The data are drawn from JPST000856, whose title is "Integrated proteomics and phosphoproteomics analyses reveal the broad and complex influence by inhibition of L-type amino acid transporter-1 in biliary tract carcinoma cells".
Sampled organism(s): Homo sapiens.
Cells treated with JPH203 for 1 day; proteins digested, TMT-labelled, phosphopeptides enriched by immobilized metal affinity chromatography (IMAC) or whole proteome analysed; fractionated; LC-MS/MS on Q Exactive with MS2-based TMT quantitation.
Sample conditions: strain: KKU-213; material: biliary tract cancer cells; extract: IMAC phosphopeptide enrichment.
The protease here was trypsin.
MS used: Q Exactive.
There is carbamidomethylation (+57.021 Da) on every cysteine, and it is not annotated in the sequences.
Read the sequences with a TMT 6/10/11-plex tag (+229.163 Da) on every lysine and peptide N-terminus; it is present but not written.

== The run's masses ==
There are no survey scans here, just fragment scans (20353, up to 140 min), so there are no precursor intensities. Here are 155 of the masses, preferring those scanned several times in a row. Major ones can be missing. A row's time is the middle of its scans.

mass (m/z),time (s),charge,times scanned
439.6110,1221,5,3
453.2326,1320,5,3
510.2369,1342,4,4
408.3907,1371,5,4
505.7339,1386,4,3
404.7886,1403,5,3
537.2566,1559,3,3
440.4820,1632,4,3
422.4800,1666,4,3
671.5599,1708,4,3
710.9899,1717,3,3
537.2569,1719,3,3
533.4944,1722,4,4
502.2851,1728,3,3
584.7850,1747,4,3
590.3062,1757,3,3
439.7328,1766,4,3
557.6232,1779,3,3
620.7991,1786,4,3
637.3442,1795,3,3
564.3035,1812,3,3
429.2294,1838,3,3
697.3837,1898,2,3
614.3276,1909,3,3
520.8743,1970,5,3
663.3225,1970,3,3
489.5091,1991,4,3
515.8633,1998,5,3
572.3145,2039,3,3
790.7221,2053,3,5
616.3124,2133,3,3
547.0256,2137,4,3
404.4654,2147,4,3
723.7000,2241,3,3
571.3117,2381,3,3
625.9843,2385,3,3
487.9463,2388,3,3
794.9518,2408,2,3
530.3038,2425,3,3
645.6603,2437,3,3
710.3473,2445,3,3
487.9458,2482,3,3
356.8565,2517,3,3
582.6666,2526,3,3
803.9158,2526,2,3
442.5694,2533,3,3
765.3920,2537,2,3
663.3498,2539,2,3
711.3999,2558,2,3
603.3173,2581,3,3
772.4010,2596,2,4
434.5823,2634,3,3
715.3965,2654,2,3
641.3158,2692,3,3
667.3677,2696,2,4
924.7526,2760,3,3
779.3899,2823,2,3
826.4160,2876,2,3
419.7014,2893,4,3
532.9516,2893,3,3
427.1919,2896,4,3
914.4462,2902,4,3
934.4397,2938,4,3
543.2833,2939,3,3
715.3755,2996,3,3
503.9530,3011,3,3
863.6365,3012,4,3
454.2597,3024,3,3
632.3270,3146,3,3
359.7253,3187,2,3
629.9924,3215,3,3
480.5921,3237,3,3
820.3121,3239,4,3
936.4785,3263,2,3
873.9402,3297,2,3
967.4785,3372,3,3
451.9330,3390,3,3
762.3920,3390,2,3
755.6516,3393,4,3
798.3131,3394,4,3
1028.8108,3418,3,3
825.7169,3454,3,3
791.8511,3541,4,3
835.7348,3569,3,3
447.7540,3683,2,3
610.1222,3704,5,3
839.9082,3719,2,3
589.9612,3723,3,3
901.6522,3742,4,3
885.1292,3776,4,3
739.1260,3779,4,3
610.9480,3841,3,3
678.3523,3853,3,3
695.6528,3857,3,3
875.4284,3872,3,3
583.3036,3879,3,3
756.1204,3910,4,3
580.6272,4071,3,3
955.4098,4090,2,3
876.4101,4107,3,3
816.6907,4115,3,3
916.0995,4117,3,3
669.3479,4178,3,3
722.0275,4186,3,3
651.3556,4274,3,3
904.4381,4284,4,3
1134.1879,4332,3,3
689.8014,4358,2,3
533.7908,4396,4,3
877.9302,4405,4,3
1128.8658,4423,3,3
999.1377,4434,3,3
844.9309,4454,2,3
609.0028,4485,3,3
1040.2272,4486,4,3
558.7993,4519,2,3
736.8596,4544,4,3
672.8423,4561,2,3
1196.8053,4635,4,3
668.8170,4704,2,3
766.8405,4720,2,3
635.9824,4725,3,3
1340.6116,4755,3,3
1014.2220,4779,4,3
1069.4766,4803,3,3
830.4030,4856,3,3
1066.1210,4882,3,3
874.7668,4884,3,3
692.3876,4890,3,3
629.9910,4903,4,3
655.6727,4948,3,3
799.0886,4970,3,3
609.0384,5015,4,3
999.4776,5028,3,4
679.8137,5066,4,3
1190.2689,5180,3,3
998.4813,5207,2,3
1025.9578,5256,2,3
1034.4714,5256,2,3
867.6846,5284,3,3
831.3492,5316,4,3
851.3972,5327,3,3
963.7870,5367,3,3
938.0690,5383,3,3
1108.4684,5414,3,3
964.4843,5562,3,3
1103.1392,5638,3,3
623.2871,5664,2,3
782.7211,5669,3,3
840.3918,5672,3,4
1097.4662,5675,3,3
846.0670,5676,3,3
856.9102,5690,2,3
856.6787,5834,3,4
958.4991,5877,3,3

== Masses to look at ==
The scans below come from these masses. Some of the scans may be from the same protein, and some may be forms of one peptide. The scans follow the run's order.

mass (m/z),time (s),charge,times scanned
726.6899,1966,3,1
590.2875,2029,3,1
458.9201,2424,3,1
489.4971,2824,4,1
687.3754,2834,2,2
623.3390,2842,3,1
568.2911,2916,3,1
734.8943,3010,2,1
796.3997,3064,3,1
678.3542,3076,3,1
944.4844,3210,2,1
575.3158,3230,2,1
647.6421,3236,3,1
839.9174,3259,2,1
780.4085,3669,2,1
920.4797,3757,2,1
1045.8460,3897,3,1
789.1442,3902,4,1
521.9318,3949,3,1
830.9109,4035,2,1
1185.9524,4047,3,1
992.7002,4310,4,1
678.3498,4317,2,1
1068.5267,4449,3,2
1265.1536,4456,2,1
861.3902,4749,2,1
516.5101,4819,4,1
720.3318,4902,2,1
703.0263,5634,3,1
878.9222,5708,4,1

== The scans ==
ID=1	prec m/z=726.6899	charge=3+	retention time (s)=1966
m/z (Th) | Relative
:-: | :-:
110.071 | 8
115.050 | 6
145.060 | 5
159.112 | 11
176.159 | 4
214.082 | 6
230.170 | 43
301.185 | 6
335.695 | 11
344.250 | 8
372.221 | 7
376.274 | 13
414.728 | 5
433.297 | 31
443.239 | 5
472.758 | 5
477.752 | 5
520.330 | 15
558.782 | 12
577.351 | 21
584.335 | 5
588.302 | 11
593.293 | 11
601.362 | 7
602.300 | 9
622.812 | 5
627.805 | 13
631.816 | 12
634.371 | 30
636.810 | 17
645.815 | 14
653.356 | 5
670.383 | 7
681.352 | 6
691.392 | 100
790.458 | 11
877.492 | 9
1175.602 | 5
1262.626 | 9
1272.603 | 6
Explained peaks:
y6 691.392
tag ion 230.170
y2 433.297
y5 634.371
y4 577.351
y3 520.330
b12-H3PO4++ 645.815
y1 376.274
b10-H3PO4++ 558.782
b4-H3PO4++ 335.695
y7 790.458
b11-H3PO4++ 602.300
y8 877.492
b3 601.362
b4-H3PO4 670.383
internal GG 115.050
b3++ 301.185
internal GS 145.060
b7-H3PO4++ 443.239
b6-H3PO4++ 414.728
b3-NH3 584.335
ID: RTNS[+79.9663]TGGSSGSSVGGGSGK [probable]

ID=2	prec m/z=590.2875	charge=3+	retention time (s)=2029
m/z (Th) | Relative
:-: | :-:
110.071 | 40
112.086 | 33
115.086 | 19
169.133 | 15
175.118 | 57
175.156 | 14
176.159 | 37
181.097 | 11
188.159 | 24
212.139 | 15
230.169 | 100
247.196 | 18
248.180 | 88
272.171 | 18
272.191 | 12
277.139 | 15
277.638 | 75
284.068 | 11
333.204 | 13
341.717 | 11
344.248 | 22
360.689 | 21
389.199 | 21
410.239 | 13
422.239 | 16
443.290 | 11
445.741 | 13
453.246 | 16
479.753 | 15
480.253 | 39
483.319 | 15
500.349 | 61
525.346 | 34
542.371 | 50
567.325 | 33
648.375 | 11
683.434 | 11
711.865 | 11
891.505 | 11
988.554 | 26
Explained peaks: none
ID: not identified

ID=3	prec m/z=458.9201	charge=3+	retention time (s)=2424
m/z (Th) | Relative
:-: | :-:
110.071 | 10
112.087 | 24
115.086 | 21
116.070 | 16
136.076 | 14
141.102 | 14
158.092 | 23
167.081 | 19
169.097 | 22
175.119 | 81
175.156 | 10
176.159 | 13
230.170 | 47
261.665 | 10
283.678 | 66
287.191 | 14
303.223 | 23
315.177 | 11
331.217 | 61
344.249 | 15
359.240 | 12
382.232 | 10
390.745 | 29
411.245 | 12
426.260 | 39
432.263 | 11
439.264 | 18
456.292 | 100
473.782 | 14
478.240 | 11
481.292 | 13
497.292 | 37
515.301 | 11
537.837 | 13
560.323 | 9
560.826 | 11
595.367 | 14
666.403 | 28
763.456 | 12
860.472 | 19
Explained peaks:
y4 456.292
y1 175.119
b1 331.217
tag ion 230.170
parent-H3PO4+++ 426.260
b3-H3PO4 497.292
y7++ 390.745
y6-NH3 666.403
Imm-R-NH3 112.087
y1-NH3 158.092
a1 303.223
internal PA 169.097
y4-NH3 439.264
y9-H3PO4++ 473.782
internal PA-CO 141.102
y5-NH3 595.367
y3 359.240
b6-H3PO4++ 411.245
y7-NH3 763.456
y7-NH3++ 382.232
ID: TPS[+79.9663]PARPALR [confident]

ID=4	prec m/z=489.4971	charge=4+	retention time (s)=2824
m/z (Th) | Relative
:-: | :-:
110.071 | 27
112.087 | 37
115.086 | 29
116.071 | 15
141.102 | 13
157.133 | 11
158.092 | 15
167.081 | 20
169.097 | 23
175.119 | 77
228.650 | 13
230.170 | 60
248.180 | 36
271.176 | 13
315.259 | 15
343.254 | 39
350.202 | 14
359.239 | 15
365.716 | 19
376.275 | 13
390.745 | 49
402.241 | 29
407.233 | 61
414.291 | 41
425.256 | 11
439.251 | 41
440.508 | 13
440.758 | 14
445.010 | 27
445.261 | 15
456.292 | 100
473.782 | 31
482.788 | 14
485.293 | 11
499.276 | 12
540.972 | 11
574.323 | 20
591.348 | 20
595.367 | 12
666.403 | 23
Compared with scan 3, this peptide measures about 580.22 Da heavier. Recurring here: that scan's y1, y3, y4 and y7++.
Explained peaks:
y4 456.292
y1 175.119
b5-H3PO4++ 407.233
tag ion 230.170
y7++ 390.745
b2 414.291
b1 343.254
Imm-R-NH3 112.087
y9-H3PO4++ 473.782
y6-NH3 666.403
internal PA 169.097
b3 574.323
b4++ 365.716
y1-NH3 158.092
y3 359.239
a1 315.259
internal PA-CO 141.102
y2-NH3 271.176
y4++ 228.650
y5-NH3 595.367
y8-H3PO4++ 425.256
ID: LACRT[+79.9663]PS[+79.9663]PARPALR [confident]

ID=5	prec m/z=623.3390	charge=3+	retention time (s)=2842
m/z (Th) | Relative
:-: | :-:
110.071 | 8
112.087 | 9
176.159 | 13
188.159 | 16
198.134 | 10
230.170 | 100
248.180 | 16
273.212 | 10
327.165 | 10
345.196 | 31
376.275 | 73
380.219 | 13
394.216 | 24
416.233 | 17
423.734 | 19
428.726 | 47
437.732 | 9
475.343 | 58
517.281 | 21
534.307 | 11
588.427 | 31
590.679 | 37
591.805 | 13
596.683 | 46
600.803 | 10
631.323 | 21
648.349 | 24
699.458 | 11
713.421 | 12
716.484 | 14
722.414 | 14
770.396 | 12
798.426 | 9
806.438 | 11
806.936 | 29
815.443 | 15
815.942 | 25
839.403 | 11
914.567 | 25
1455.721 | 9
Explained peaks:
tag ion 230.170
y1 376.275
y2 475.343
b6-H3PO4++ 428.726
parent-H3PO4+++ 590.679
b1 345.196
y3 588.427
b5++ 394.216
b10-H3PO4++ 648.349
b4 631.323
b3 517.281
b2 416.233
y4 716.484
b9-H3PO4++ 591.805
b5-NH3 770.396
y11-H3PO4++ 713.421
y4-NH3 699.458
internal PTQ 327.165
Imm-R-NH3 112.087
ID: DATNRS[+79.9663]PTQIVK [probable]; alternatively DATNRSPT[+79.9663]QIVK [unlikely]
Too few site-determining ions to place the modification firmly.

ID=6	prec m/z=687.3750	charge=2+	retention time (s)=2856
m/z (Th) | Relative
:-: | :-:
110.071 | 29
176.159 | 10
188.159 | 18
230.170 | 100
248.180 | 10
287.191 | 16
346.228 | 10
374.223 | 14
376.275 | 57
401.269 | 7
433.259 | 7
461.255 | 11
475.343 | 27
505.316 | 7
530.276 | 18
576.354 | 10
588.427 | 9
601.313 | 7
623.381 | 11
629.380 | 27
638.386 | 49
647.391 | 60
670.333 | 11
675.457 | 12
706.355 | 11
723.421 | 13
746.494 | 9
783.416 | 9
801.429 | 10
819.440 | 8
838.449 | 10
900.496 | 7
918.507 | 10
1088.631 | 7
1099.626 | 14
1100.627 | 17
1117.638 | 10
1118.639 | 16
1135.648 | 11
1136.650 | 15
Explained peaks:
tag ion 230.170
y1 376.275
parent-H3PO4++ 638.386
y2 475.343
b4-H3PO4 530.276
b1 287.191
b2 374.223
y4 675.457
b3 461.255
a2 346.228
b7-H3PO4 801.429
y3 588.427
y5 746.494
a3 433.259
b8-H3PO4 900.496
b5-H3PO4 601.313
ID: GSSS[+79.9663]ASIVK [probable]

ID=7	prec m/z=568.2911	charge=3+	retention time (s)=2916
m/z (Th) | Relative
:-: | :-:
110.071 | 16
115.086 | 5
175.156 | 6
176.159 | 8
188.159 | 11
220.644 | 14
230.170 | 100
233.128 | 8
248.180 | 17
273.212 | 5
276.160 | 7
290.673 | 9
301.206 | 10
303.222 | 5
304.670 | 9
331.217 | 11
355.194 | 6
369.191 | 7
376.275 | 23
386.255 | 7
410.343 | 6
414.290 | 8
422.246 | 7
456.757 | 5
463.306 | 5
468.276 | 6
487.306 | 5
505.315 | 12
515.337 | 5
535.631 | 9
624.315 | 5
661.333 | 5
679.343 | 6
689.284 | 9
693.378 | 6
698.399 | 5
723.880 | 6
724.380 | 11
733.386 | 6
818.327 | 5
Explained peaks:
tag ion 230.170
y1 376.275
y2 505.315
b1 301.206
parent-H3PO4+++ 535.631
b2 414.290
b6++ 422.246
y4 693.378
a1 273.212
b7-H3PO4++ 456.757
b3 515.337
y2-H2O 487.306
ID: ALTGRDS[+79.9663]GMEK [confident]

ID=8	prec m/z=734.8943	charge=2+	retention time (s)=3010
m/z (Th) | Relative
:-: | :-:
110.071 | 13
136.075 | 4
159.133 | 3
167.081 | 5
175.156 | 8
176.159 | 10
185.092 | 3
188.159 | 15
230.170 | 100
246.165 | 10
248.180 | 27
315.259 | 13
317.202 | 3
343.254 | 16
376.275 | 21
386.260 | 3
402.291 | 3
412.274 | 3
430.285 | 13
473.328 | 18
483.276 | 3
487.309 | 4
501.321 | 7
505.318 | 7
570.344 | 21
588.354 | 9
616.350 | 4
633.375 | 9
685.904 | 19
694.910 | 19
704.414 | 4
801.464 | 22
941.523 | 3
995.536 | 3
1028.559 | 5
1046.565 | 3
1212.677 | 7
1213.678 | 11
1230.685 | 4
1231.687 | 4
Explained peaks:
tag ion 230.170
y5 801.464
y1 376.275
b4-H3PO4 570.344
parent-H3PO4++ 685.904
a3 473.328
b1 343.254
a1 315.259
b2 430.285
y3 633.375
y2 505.318
b3 501.321
y8-H3PO4 1028.559
y4 704.414
y2-H2O 487.309
y3-NH3 616.350
a2 402.291
y7-H3PO4 941.523
b8-H3PO4 995.536
b2-H2O 412.274
ID: LSAS[+79.9663]PAQEK [confident]

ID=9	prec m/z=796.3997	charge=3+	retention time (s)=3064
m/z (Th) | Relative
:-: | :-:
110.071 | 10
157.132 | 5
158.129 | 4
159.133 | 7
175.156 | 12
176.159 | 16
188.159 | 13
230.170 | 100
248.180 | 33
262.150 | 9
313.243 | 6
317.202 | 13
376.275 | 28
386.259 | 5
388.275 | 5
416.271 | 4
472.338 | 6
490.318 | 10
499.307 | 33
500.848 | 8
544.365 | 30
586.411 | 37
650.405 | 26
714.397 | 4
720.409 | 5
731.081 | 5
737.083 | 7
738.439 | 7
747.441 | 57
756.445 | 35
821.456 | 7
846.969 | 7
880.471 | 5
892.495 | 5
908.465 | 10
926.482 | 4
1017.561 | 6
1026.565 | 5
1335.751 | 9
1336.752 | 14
Explained peaks:
tag ion 230.170
b3-H3PO4 499.307
y1 376.275
b1 317.202
y2 490.318
y11-H3PO4++ 846.969
y5 821.456
y4 720.409
y6 892.495
a2 388.275
b2 416.271
ID: SVT[+79.9663]PKNS[+79.9663]YATTENK [probable]; alternatively SVT[+79.9663]PKNSY[+79.9663]ATTENK [unlikely]
Too few site-determining ions to place the modification firmly.

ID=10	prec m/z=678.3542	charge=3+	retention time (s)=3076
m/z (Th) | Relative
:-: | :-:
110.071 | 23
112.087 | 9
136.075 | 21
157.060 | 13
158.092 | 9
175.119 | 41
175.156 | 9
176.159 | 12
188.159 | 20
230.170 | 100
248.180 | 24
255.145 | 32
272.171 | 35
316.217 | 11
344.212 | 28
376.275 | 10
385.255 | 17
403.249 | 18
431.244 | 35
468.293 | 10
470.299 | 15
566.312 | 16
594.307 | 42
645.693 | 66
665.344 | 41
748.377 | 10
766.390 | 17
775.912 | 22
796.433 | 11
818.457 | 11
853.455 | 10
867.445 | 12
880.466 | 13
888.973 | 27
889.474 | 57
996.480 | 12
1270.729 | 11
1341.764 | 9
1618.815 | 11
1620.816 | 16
Explained peaks:
tag ion 230.170
parent-H3PO4+++ 645.693
b3 594.307
b4 665.344
y1 175.119
b2 431.244
y2 272.171
y2-NH3 255.145
b1 344.212
b10-H3PO4++ 775.912
Imm-Y 136.075
a2 403.249
y3 385.255
b5 766.390
a3 566.312
y6-H3PO4++ 470.299
b7 996.480
b6 867.445
a1 316.217
y12-H3PO4++ 796.433
y9-H3PO4 1270.729
y4-H3PO4 468.293
b5-H2O 748.377
y1-NH3 158.092
y10-H3PO4 1341.764
Imm-R-NH3 112.087
ID: NSYATTENKT[+79.9663]LPR [confident]

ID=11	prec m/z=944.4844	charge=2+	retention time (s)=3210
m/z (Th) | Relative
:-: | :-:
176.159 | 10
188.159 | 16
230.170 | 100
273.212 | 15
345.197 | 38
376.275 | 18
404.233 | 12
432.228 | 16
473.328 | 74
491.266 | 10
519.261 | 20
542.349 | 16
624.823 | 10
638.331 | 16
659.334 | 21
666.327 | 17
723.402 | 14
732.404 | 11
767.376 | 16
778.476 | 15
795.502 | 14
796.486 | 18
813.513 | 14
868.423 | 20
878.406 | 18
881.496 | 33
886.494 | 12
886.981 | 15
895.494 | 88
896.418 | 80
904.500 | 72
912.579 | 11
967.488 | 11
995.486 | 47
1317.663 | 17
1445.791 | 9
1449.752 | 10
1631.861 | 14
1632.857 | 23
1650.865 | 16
Explained peaks:
tag ion 230.170
parent-H3PO4++ 895.494
b6 896.418
y2 473.328
b7 995.486
b1 345.197
b10-H3PO4++ 659.334
a6 868.423
b3 519.261
y1 376.275
b6-H2O 878.406
b4 666.327
b10-H3PO4 1317.663
b5 767.376
a4 638.331
y3-H3PO4 542.349
b2 432.228
y5-H3PO4 795.502
y11-H3PO4++ 723.402
a2 404.233
a7 967.488
b9++ 624.823
a3 491.266
y11-H3PO4 1445.791
ID: DSSFTEVPRS[+79.9663]PK [confident]

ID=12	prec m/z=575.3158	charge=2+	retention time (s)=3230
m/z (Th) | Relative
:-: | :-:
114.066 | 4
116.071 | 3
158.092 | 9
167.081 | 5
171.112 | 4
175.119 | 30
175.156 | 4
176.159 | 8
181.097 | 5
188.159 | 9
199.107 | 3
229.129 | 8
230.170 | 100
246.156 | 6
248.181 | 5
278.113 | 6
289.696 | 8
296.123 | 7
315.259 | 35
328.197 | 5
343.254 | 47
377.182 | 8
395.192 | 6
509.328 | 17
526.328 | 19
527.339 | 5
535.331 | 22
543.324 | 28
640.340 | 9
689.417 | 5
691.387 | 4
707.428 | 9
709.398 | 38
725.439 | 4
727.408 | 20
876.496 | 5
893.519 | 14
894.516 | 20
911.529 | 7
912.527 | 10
Explained peaks:
tag ion 230.170
b1 343.254
y7-H3PO4 709.398
a1 315.259
y1 175.119
y5 543.324
parent-H3PO4++ 526.328
b3-H3PO4 509.328
y1-NH3 158.092
b5-H3PO4 707.428
y2-NH3 229.129
y7-H2O++ 395.192
y2 246.156
internal PT-H2O 181.097
y3-NH3 328.197
internal VA 171.112
internal PT 199.107
ID: LPS[+79.9663]PTVAR [probable]

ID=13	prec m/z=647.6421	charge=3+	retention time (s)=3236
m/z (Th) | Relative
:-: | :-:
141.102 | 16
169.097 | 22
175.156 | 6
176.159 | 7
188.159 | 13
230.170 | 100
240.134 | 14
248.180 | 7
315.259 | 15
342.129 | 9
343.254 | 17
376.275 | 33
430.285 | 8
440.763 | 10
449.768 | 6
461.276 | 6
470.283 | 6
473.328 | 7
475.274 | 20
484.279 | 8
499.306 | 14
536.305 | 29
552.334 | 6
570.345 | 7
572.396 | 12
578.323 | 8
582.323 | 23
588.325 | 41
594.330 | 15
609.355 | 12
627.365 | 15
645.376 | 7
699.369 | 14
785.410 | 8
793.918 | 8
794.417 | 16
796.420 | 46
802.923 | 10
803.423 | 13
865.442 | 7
Explained peaks:
tag ion 230.170
y4 796.420
y1 376.275
y2 536.305
b1 343.254
b5-H3PO4 627.365
a1 315.259
y3 699.369
b3-H3PO4 499.306
b7-H3PO4++ 440.763
b2 430.285
b4-H3PO4 570.345
y5-H3PO4 865.442
ID: LSS[+79.9663]AGPRS[+79.9663]PYCK [confident]

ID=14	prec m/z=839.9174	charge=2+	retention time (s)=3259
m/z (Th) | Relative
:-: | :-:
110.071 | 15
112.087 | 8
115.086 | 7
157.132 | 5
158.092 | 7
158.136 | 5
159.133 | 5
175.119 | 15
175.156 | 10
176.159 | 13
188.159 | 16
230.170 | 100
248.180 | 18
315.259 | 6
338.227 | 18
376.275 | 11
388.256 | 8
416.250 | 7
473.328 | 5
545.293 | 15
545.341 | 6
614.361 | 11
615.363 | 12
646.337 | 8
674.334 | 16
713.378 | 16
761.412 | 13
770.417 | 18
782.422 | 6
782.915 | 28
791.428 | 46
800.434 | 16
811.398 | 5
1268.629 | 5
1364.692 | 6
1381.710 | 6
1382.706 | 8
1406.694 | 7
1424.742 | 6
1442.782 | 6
Explained peaks:
tag ion 230.170
b3 674.334
b2 545.293
y1 175.119
Imm-H 110.071
y6-H3PO4 614.361
a1 388.256
Imm-R-NH3 112.087
a3 646.337
b1 416.250
y1-NH3 158.092
y5 545.341
b4 811.398
ID: WEEHRS[+79.9663]LLSGR [probable]; alternatively WEEHRSLLS[+79.9663]GR [unlikely]
Too few site-determining ions to place the modification firmly.

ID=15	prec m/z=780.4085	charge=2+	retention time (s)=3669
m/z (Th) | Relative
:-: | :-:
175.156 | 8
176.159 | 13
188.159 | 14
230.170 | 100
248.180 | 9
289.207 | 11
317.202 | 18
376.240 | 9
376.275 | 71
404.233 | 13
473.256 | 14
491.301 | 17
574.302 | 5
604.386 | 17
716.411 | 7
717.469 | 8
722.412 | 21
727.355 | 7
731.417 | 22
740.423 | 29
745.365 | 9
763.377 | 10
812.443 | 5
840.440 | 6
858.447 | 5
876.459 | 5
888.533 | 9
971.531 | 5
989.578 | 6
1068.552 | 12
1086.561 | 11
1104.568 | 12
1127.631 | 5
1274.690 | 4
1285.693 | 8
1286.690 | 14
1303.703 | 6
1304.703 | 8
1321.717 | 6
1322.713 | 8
Explained peaks:
tag ion 230.170
y1 376.275
parent-H3PO4++ 731.417
b1 317.202
y2 491.301
y3 604.386
b3-H3PO4 473.256
b2 404.233
a1 289.207
b9-H3PO4 1086.561
b6-H3PO4 745.365
y6 888.533
a2 376.240
y4 717.469
y7 989.578
b4-H3PO4 574.302
b8-H3PO4 971.531
b7-H3PO4 858.447
ID: SSS[+79.9663]TGNLLDK [probable]

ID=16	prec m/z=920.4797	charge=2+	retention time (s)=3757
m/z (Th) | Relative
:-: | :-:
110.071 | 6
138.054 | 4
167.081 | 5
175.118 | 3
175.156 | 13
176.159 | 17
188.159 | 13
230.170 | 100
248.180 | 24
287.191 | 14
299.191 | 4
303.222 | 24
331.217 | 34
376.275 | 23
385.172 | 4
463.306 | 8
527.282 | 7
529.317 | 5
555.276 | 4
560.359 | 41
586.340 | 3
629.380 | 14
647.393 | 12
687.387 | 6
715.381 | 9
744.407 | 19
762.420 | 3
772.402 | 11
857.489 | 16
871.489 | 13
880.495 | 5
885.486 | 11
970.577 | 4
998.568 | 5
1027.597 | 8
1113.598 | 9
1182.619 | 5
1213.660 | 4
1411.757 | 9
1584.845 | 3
Explained peaks:
tag ion 230.170
y3 560.359
b1 331.217
a1 303.222
y1 376.275
y5-H3PO4 744.407
y6-H3PO4 857.489
y4-H3PO4 629.380
parent-H3PO4++ 871.489
b7 885.486
b6 772.402
b9 1113.598
y12-H3PO4 1411.757
b5 715.381
y8-H3PO4 1027.597
y2 463.306
a5 687.387
b3 529.317
b10-H3PO4 1182.619
b8 998.568
internal PTGEGL 555.276
y7-H3PO4 970.577
internal PTGE 385.172
y10-H3PO4 1213.660
b4 586.340
ID: TPTGEGLLDS[+79.9663]PSK [confident]

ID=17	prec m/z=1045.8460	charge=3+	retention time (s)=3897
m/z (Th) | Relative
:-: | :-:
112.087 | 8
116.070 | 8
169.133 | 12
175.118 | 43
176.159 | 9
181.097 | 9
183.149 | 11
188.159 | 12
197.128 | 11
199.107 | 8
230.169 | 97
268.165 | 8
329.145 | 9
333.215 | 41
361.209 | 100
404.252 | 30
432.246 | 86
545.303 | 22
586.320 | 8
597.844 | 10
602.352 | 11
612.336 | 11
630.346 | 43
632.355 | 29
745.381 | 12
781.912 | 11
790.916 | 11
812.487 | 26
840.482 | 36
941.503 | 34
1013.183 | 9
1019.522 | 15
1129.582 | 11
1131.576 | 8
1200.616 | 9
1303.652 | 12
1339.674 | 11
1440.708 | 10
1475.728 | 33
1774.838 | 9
Explained peaks:
b1 361.209
tag ion 230.169
b2 432.246
y1 175.118
b4 630.346
a1 333.215
b6 840.482
y8 941.503
y14 1475.728
a2 404.252
b10-H3PO4++ 632.355
a6 812.487
y4 545.303
internal PV-CO 169.133
y6 745.381
y25-H3PO4++ 1303.652
b13-H3PO4++ 781.912
y10 1129.582
b4-H2O 612.336
internal PV 197.128
a4 602.352
b9++ 597.844
internal AEQ 329.145
parent-H3PO4+++ 1013.183
y17 1774.838
internal PT-H2O 181.097
y11 1200.616
internal PT 199.107
internal PVA 268.165
Imm-R-NH3 112.087
ID: MAPTPIPTRS[+79.9663]PSDSSTASTPVAEQIER [confident]

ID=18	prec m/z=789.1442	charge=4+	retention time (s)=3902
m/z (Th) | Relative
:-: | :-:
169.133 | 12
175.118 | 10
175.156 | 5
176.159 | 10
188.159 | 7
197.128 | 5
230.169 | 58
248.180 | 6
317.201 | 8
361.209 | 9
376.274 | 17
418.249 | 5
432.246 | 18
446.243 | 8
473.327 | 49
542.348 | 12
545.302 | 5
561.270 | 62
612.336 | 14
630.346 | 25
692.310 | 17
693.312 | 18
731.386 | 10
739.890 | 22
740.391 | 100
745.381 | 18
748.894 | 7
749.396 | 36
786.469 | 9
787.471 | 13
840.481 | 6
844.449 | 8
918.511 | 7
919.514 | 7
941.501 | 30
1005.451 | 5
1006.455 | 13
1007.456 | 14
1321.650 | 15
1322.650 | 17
Explained peaks:
tag ion 230.169
y8 941.501
b2 432.246
y6 745.381
b4-H3PO4 612.336
y1 175.118
b1 361.209
y7 844.449
y4 545.302
ID: MAPT[+79.9663]PIPTRSP[+15.9949]SDSSTASTPVAEQIER as its M+2 isotope [unlikely]; alternatively MAPT[+79.9663]P[+15.9949]IPTRSPSDSSTASTPVAEQIER as its M+2 isotope [unlikely]; alternatively MAPT[+79.9663]PIP[+15.9949]TRSPSDSSTASTPVAEQIER as its M+2 isotope [unlikely]
Too few site-determining ions to place the modification firmly.

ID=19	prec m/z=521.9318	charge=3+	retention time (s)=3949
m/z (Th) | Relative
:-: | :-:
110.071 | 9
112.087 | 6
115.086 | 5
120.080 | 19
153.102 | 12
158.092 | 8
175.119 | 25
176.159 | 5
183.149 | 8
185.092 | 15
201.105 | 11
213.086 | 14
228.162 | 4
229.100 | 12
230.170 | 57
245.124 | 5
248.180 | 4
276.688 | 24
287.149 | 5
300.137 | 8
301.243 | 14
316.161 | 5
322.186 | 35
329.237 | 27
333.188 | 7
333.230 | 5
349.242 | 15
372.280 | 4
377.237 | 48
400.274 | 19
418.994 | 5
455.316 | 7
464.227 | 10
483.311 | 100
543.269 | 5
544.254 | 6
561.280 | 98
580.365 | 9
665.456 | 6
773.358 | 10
Explained peaks:
b3-H3PO4 483.311
y5 561.280
tag ion 230.170
b1 329.237
y1 175.119
b2 400.274
internal PD-CO 185.092
internal PD 213.086
a1 301.243
internal PM 229.100
internal PM-CO 201.105
y4 464.227
y7 773.358
b4-H3PO4 580.365
internal PMA 300.137
y1-NH3 158.092
y3 333.188
y5-NH3 544.254
Imm-R-NH3 112.087
y5-H2O 543.269
y3-NH3 316.161
y2-NH3 245.124
a2 372.280
ID: VAT[+79.9663]PLPDPMASR [confident]

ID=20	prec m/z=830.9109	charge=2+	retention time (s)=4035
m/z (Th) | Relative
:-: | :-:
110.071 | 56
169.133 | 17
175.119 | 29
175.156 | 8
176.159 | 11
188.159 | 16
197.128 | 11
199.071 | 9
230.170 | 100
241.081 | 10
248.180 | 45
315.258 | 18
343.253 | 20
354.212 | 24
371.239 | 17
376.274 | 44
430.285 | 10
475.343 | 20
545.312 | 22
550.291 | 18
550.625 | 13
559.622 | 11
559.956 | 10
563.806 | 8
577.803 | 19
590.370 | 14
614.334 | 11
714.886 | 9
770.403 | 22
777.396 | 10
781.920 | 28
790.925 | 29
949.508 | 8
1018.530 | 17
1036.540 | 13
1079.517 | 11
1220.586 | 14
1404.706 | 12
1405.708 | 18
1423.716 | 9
Explained peaks:
tag ion 230.170
y1 175.119
parent-H3PO4++ 781.920
y3-NH3 354.212
b3 545.312
b1 343.253
a1 315.258
y3 371.239
y9-H3PO4 1018.530
y11-H3PO4 1220.586
b8-H3PO4 1079.517
b4-H3PO4 614.334
b2 430.285
b5-H3PO4 777.396
y8 949.508
ID: LSDS[+79.9663]YSNTLPVR [confident]

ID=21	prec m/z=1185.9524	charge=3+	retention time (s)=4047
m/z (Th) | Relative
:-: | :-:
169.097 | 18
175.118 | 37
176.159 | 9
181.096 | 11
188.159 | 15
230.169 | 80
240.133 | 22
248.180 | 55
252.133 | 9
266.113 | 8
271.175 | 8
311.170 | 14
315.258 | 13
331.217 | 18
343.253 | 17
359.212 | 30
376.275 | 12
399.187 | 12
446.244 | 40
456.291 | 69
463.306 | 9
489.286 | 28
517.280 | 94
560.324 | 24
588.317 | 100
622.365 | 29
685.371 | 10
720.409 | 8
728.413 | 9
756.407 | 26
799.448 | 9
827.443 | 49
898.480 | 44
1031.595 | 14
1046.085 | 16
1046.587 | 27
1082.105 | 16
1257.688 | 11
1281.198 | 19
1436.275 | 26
Explained peaks:
b4 588.317
b3 517.280
tag ion 230.169
y4 456.291
b7 827.443
b8 898.480
b2 446.244
y1 175.118
b1 359.212
y6-H3PO4 622.365
a3 489.286
y20-H3PO4++ isotope 1046.587
b6 756.407
a4 560.324
internal AAP 240.133
a1 331.217
internal AP 169.097
y20-H3PO4++ 1046.085
internal AAPA 311.170
y10-H3PO4 1031.595
internal PTAE 399.187
y12-H3PO4 1257.688
b5 685.371
a6 728.413
a7 799.448
y2-NH3 271.175
ID: ESAAPAAAPTAEAPPPSVVTRPEPQALPS[+79.9663]PAIR [probable]

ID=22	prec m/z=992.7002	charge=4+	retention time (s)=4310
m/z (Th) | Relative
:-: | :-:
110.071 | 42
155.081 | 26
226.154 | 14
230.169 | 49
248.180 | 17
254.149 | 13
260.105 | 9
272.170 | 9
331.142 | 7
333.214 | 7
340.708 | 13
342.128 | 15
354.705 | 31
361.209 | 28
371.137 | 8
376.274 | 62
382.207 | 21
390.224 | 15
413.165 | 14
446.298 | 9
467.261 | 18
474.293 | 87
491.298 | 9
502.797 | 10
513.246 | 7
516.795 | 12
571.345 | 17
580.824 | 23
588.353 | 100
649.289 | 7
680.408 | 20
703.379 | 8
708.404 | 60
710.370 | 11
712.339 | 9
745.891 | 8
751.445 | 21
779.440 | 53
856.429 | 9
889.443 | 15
Explained peaks:
y3 588.353
b2 474.293
y1 376.274
b4 708.404
b5 779.440
tag ion 230.169
Imm-H 110.071
b4++ 354.705
b1 361.209
internal PG 155.081
b9++ 580.824
internal PGVQ 382.207
a5 751.445
a4 680.408
b7++ 467.261
b3 571.345
y6 889.443
internal PED 342.128
b5++ 390.224
internal PEDA 413.165
internal PGV 254.149
b8++ 516.795
b11++ 710.370
internal QM 260.105
a2 446.298
y2 491.298
y4 703.379
b12++ 745.891
internal PEDAVH 649.289
internal MQA 331.142
a1 333.214
internal PGVQM 513.246
ID: MLPHAPGVQMQAIPEDAVHEDS[+79.9663]GDEDGEDPDK [probable]

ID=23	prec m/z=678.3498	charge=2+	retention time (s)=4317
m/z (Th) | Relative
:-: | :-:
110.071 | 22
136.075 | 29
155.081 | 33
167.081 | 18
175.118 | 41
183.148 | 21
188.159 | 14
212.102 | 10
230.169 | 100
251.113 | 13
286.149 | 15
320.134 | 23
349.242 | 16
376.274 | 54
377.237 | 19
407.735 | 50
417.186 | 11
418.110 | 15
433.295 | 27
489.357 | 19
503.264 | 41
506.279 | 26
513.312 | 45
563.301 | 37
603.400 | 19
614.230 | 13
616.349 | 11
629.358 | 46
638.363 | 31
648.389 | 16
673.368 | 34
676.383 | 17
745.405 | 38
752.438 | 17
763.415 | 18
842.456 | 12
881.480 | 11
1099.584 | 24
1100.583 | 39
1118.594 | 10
Explained peaks:
tag ion 230.169
parent-H3PO4++ 629.358
y4 513.312
y1 175.118
b5-H3PO4 745.405
b3 563.301
b2 506.279
b1 377.237
y7-H3PO4 752.438
b4 676.383
a1 349.242
a4 648.389
y2-NH3 286.149
b6-H3PO4 842.456
y8-H3PO4 881.480
ID: FEGLS[+79.9663]PLQR [confident]

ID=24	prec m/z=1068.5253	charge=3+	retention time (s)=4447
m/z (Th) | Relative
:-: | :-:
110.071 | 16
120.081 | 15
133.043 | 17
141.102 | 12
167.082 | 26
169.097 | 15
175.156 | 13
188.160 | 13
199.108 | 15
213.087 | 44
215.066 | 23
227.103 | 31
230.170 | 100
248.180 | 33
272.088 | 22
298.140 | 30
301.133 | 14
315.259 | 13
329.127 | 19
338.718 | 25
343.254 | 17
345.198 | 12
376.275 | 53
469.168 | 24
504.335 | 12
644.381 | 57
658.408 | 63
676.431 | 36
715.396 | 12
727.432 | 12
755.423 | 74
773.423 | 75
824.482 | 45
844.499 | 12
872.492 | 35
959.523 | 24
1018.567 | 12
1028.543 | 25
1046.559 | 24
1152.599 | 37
Explained peaks:
tag ion 230.170
b5 773.423
y4 658.408
b4 644.381
y1 376.275
y6-H3PO4 824.482
internal PD 213.087
y9-H3PO4 1152.599
b6 872.492
internal PE 227.103
internal PEA 298.140
b8-H2O 1028.543
b8 1046.559
b7 959.523
internal PAC 329.127
b1 343.254
Imm-C(cam) 133.043
internal TP 199.108
internal AP 169.097
a1 315.259
a8 1018.567
internal AP-CO 141.102
y2 504.335
y5-H3PO4 727.432
a6 844.499
ID: LSVDEVSSPSTPEAPDIPACPS[+79.9663]PGQK [probable]

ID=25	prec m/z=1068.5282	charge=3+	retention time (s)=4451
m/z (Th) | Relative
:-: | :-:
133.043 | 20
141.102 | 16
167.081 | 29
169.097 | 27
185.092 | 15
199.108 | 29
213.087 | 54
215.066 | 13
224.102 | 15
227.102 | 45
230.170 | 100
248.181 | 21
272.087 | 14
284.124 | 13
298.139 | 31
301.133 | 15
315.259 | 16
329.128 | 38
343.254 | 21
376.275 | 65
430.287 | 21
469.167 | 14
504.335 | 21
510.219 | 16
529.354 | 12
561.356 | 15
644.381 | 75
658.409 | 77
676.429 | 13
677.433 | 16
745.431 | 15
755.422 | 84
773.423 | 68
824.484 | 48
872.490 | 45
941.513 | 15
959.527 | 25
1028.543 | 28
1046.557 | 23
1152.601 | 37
The same precursor as scan 24 and at about the same time. Shared peaks include scan 24's b4, b5, b6, b7, b8, y1, y2 and y4.
Explained peaks:
tag ion 230.170
y4 658.409
b4 644.381
b5 773.423
y1 376.275
internal PD 213.087
y6-H3PO4 824.484
internal PE 227.102
b6 872.490
internal PAC 329.128
y9-H3PO4 1152.601
internal PEA 298.139
internal SP-H2O 167.081
internal TP 199.108
b8-H2O 1028.543
internal AP 169.097
b7 959.527
b8 1046.557
b2 430.287
b1 343.254
y2 504.335
Imm-C(cam) 133.043
internal PEAPD 510.219
a1 315.259
internal AP-CO 141.102
a5 745.431
internal SP 185.092
y3 561.356
b7-H2O 941.513
internal APD 284.124
b3 529.354
ID: LSVDEVSSPSTPEAPDIPACPS[+79.9663]PGQK [confident]

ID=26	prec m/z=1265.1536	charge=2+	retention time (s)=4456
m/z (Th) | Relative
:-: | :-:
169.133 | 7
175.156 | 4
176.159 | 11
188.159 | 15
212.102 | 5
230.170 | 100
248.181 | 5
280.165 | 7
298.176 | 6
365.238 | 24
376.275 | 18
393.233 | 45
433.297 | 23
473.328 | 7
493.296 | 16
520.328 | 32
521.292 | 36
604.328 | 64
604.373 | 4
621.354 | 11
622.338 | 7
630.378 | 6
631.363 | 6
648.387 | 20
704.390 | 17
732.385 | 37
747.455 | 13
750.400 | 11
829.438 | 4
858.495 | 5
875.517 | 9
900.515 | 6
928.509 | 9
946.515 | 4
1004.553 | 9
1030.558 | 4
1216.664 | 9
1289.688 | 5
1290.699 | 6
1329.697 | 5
Explained peaks:
tag ion 230.170
b3-H2O 604.328
b1 393.233
b4-H2O 732.385
b2 521.292
y3 520.328
a1 365.238
y2 433.297
y4 648.387
y1 376.275
a2 493.296
y5 747.455
b4 750.400
y7 1004.553
y6 875.517
b6-H2O 928.509
b3 622.338
y4-NH3 631.363
y4-H2O 630.378
y10 isotope 1290.699
y10 1289.688
y6-NH3 858.495
b5-H2O 829.438
b6 946.515
ID: YQTQPVT[+79.9663]LGEVEQVQSGK [probable]; alternatively YQT[+79.9663]QPVTLGEVEQVQSGK [unlikely]
Too few site-determining ions to place the modification firmly.

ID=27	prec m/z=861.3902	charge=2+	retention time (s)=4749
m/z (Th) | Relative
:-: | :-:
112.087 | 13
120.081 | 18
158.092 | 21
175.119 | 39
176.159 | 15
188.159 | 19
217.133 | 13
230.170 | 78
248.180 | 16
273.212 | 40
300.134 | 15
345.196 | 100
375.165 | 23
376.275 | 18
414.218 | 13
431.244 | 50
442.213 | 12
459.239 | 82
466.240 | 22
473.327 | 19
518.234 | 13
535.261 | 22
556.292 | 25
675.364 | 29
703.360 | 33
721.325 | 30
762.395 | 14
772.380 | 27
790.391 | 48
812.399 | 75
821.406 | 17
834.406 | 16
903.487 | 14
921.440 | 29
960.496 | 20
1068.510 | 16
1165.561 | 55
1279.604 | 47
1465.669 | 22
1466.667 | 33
Explained peaks:
b1 345.196
b2 459.239
tag ion 230.170
parent-H3PO4++ 812.399
y11-H3PO4 1165.561
a2 431.244
b5 790.391
y12-H3PO4 1279.604
y1 175.119
b4 703.360
y7-H3PO4 721.325
a4 675.364
y9-H3PO4 921.440
b5-H2O 772.380
b3 556.292
y4 466.240
y5-H3PO4 535.261
y1-NH3 158.092
b7 960.496
Imm-F 120.081
y10-H3PO4 1068.510
y8-H3PO4 834.406
a5 762.395
Imm-R-NH3 112.087
b2-NH3 442.213
ID: DNPFSLGES[+79.9663]FGSR [probable]; alternatively DNPFSLGESFGS[+79.9663]R [unlikely]
Too few site-determining ions to place the modification firmly.

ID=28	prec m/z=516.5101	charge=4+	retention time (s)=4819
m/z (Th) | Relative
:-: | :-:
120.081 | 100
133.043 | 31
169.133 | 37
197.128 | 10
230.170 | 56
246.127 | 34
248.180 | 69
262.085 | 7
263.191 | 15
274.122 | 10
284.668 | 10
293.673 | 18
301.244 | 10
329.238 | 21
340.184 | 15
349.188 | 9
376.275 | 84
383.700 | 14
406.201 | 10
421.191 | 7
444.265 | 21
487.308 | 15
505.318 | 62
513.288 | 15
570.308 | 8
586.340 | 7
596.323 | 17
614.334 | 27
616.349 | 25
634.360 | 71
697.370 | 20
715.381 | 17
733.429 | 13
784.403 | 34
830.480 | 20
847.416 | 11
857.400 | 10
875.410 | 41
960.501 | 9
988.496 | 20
Explained peaks:
Imm-F 120.081
y1 376.275
y3 634.360
y2 505.318
tag ion 230.170
b6-H3PO4 875.410
internal PV-CO 169.133
internal CL-CO 246.127
Imm-C(cam) 133.043
b4-H3PO4 614.334
y3-H2O 616.349
b2 444.265
b1 329.238
b7-H3PO4 988.496
y5 830.480
b5-H3PO4 715.381
y2-H2O 487.308
b3-H3PO4 513.288
y4 733.429
a1 301.244
internal CL 274.122
internal PV 197.128
internal CLF 421.191
internal TC 262.085
ID: VDS[+79.9663]TTCLFPVEEK [likely]; alternatively VDST[+79.9663]TCLFPVEEK [unlikely]; alternatively VDSTT[+79.9663]CLFPVEEK [unlikely]
Too few site-determining ions to place the modification firmly.

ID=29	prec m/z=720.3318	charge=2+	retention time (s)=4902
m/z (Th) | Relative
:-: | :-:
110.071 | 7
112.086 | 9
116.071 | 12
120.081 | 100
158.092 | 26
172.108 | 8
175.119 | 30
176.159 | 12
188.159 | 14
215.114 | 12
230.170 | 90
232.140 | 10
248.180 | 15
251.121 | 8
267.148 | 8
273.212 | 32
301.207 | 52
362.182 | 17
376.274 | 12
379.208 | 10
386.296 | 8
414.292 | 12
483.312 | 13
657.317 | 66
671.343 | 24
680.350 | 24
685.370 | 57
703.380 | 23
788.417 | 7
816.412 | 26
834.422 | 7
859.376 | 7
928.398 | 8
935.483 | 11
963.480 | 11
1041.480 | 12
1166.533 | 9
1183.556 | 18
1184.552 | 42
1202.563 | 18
Explained peaks:
Imm-F 120.081
tag ion 230.170
y5 657.317
b5-H3PO4 685.370
b1 301.207
a1 273.212
y1 175.119
b6-H3PO4 816.412
y1-NH3 158.092
parent-H3PO4++ 671.343
y3-NH3 362.182
b3-H3PO4 483.312
b2 414.292
y9-H3PO4 1041.480
y2-NH3 215.114
b7-H3PO4 963.480
y2 232.140
y3 379.208
Imm-R-NH3 112.086
y8-H3PO4 928.398
a2 386.296
y7 859.376
ID: AIS[+79.9663]SDMFFGR [confident]

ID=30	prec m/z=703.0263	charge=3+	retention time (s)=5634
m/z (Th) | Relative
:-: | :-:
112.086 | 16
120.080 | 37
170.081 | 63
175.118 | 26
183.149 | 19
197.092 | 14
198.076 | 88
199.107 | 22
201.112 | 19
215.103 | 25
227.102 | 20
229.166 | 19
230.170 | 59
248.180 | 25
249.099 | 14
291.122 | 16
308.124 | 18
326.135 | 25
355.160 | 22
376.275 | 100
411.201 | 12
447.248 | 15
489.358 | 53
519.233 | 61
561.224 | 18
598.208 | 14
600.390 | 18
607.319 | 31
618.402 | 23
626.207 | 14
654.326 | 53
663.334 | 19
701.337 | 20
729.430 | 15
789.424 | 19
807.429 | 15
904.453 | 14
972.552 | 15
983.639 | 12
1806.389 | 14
Explained peaks: none
ID: not identified

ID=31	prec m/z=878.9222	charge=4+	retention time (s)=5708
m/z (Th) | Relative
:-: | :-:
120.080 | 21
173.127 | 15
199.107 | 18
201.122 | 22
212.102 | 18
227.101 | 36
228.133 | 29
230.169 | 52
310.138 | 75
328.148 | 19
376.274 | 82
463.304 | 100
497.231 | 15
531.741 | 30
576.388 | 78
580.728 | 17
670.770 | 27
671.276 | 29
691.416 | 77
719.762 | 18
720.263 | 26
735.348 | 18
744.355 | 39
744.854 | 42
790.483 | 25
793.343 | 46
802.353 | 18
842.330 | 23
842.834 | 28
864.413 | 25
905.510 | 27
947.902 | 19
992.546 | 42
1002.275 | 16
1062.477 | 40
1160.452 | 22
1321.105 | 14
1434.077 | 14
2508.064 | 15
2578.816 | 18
Explained peaks:
y2 463.304
y1 376.274
y3 576.388
y4 691.416
internal PET-H2O 310.138
tag ion 230.169
b12-H3PO4++ 793.343
y7 992.546
internal PE 227.101
internal LN 228.133
b12++ isotope 842.834
y6 905.510
b10-H2O++ isotope 720.263
b6-H3PO4 864.413
y5 790.483
b12++ 842.330
b8-H3PO4 1160.452
internal TV 201.122
internal PET 328.148
b10-H2O++ 719.762
internal NP 212.102
internal PT 199.107
b8-H3PO4++ 580.728
internal TV-CO 173.127
b7-H3PO4++ 497.231
ID: ENQGS[+79.9663]HES[+79.9663]PTLNPETVAINLSDVDLSK [probable]

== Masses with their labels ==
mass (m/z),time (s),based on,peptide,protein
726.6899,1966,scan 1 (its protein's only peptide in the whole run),RTNS[+79.9663]TGGSSGSSVGGGSGK,ERC1 (rests on one peptide)
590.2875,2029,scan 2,unknown,-
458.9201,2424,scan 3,TPS[+79.9663]PARPALR,CDT1
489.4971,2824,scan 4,LACRT[+79.9663]PS[+79.9663]PARPALR,CDT1
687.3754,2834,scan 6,GSSS[+79.9663]ASIVK,DSG2
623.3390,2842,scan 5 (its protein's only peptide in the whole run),DATNRS[+79.9663]PTQIVK (site uncertain),ARHGAP32 (rests on one peptide)
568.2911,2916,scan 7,ALTGRDS[+79.9663]GMEK,SVIL
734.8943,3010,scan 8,LSAS[+79.9663]PAQEK,ICE1
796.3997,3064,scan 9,SVT[+79.9663]PKNS[+79.9663]YATTENK (site uncertain),BAIAP2
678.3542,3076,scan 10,NSYATTENKT[+79.9663]LPR,BAIAP2
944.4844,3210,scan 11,DSSFTEVPRS[+79.9663]PK,SVIL
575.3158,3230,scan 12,LPS[+79.9663]PTVAR,SVIL
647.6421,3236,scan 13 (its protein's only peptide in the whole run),LSS[+79.9663]AGPRS[+79.9663]PYCK,ATAD2 (rests on one peptide)
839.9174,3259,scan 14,WEEHRS[+79.9663]LLSGR (site uncertain),DSG2
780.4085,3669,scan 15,SSS[+79.9663]TGNLLDK,BAIAP2
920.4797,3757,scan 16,TPTGEGLLDS[+79.9663]PSK,SVIL
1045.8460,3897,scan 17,MAPTPIPTRS[+79.9663]PSDSSTASTPVAEQIER,DBN1
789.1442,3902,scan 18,MAPT[+79.9663]PIPTRSP[+15.9949]SDSSTASTPVAEQIER as its M+2 isotope (only a guess),"DBN1, if the peptide is right"
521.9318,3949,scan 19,VAT[+79.9663]PLPDPMASR,DSG2
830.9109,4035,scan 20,LSDS[+79.9663]YSNTLPVR,BAIAP2
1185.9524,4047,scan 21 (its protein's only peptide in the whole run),ESAAPAAAPTAEAPPPSVVTRPEPQALPS[+79.9663]PAIR,DDX17 (rests on one peptide)
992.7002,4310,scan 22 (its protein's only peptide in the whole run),MLPHAPGVQMQAIPEDAVHEDS[+79.9663]GDEDGEDPDK,HDAC2 (rests on one peptide)
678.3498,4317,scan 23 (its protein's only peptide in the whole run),FEGLS[+79.9663]PLQR,BOLA1 (rests on one peptide)
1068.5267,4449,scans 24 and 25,LSVDEVSSPSTPEAPDIPACPS[+79.9663]PGQK,CDT1
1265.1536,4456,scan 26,YQTQPVT[+79.9663]LGEVEQVQSGK (site uncertain),SVIL
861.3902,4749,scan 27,DNPFSLGES[+79.9663]FGSR (site uncertain),ARFGAP2
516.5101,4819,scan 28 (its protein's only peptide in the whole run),VDS[+79.9663]TTCLFPVEEK (site uncertain),GFPT1 (rests on one peptide)
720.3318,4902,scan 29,AIS[+79.9663]SDMFFGR,ARFGAP2
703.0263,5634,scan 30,unknown,-
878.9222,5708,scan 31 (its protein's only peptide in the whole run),ENQGS[+79.9663]HES[+79.9663]PTLNPETVAINLSDVDLSK,FAS (rests on one peptide)

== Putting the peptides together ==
- Scans 3, 4, 24 and 25: 3 peptides of DNA replication factor Cdt1 (CDT1, Q9H211). These scans cover residues 25-38 and 72-97 of its 546 residues.
- Scans 6, 14 and 19: 3 peptides of Desmoglein-2 (DSG2, Q14126). These scans cover residues 698-706, 718-728 and 920-931 of its 1118 residues.
- Scans 7, 11, 12, 16 and 26: 5 peptides of Supervillin (SVIL, O95425). These scans cover residues 236-247, 767-774, 850-867, 955-965 and 1111-1123 of its 2214 residues.
- Scans 9, 10, 15 and 20: 4 peptides of BAR/IMD domain-containing adapter protein 2 (BAIAP2, Q9UQB8). These scans cover residues 333-344, 346-363 and 452-461 of its 552 residues.
- Scans 27 and 29: 2 peptides of ADP-ribosylation factor GTPase-activating protein 2 (ARFGAP2, Q8N6H7). These scans cover residues 360-372 and 430-439 of its 521 residues.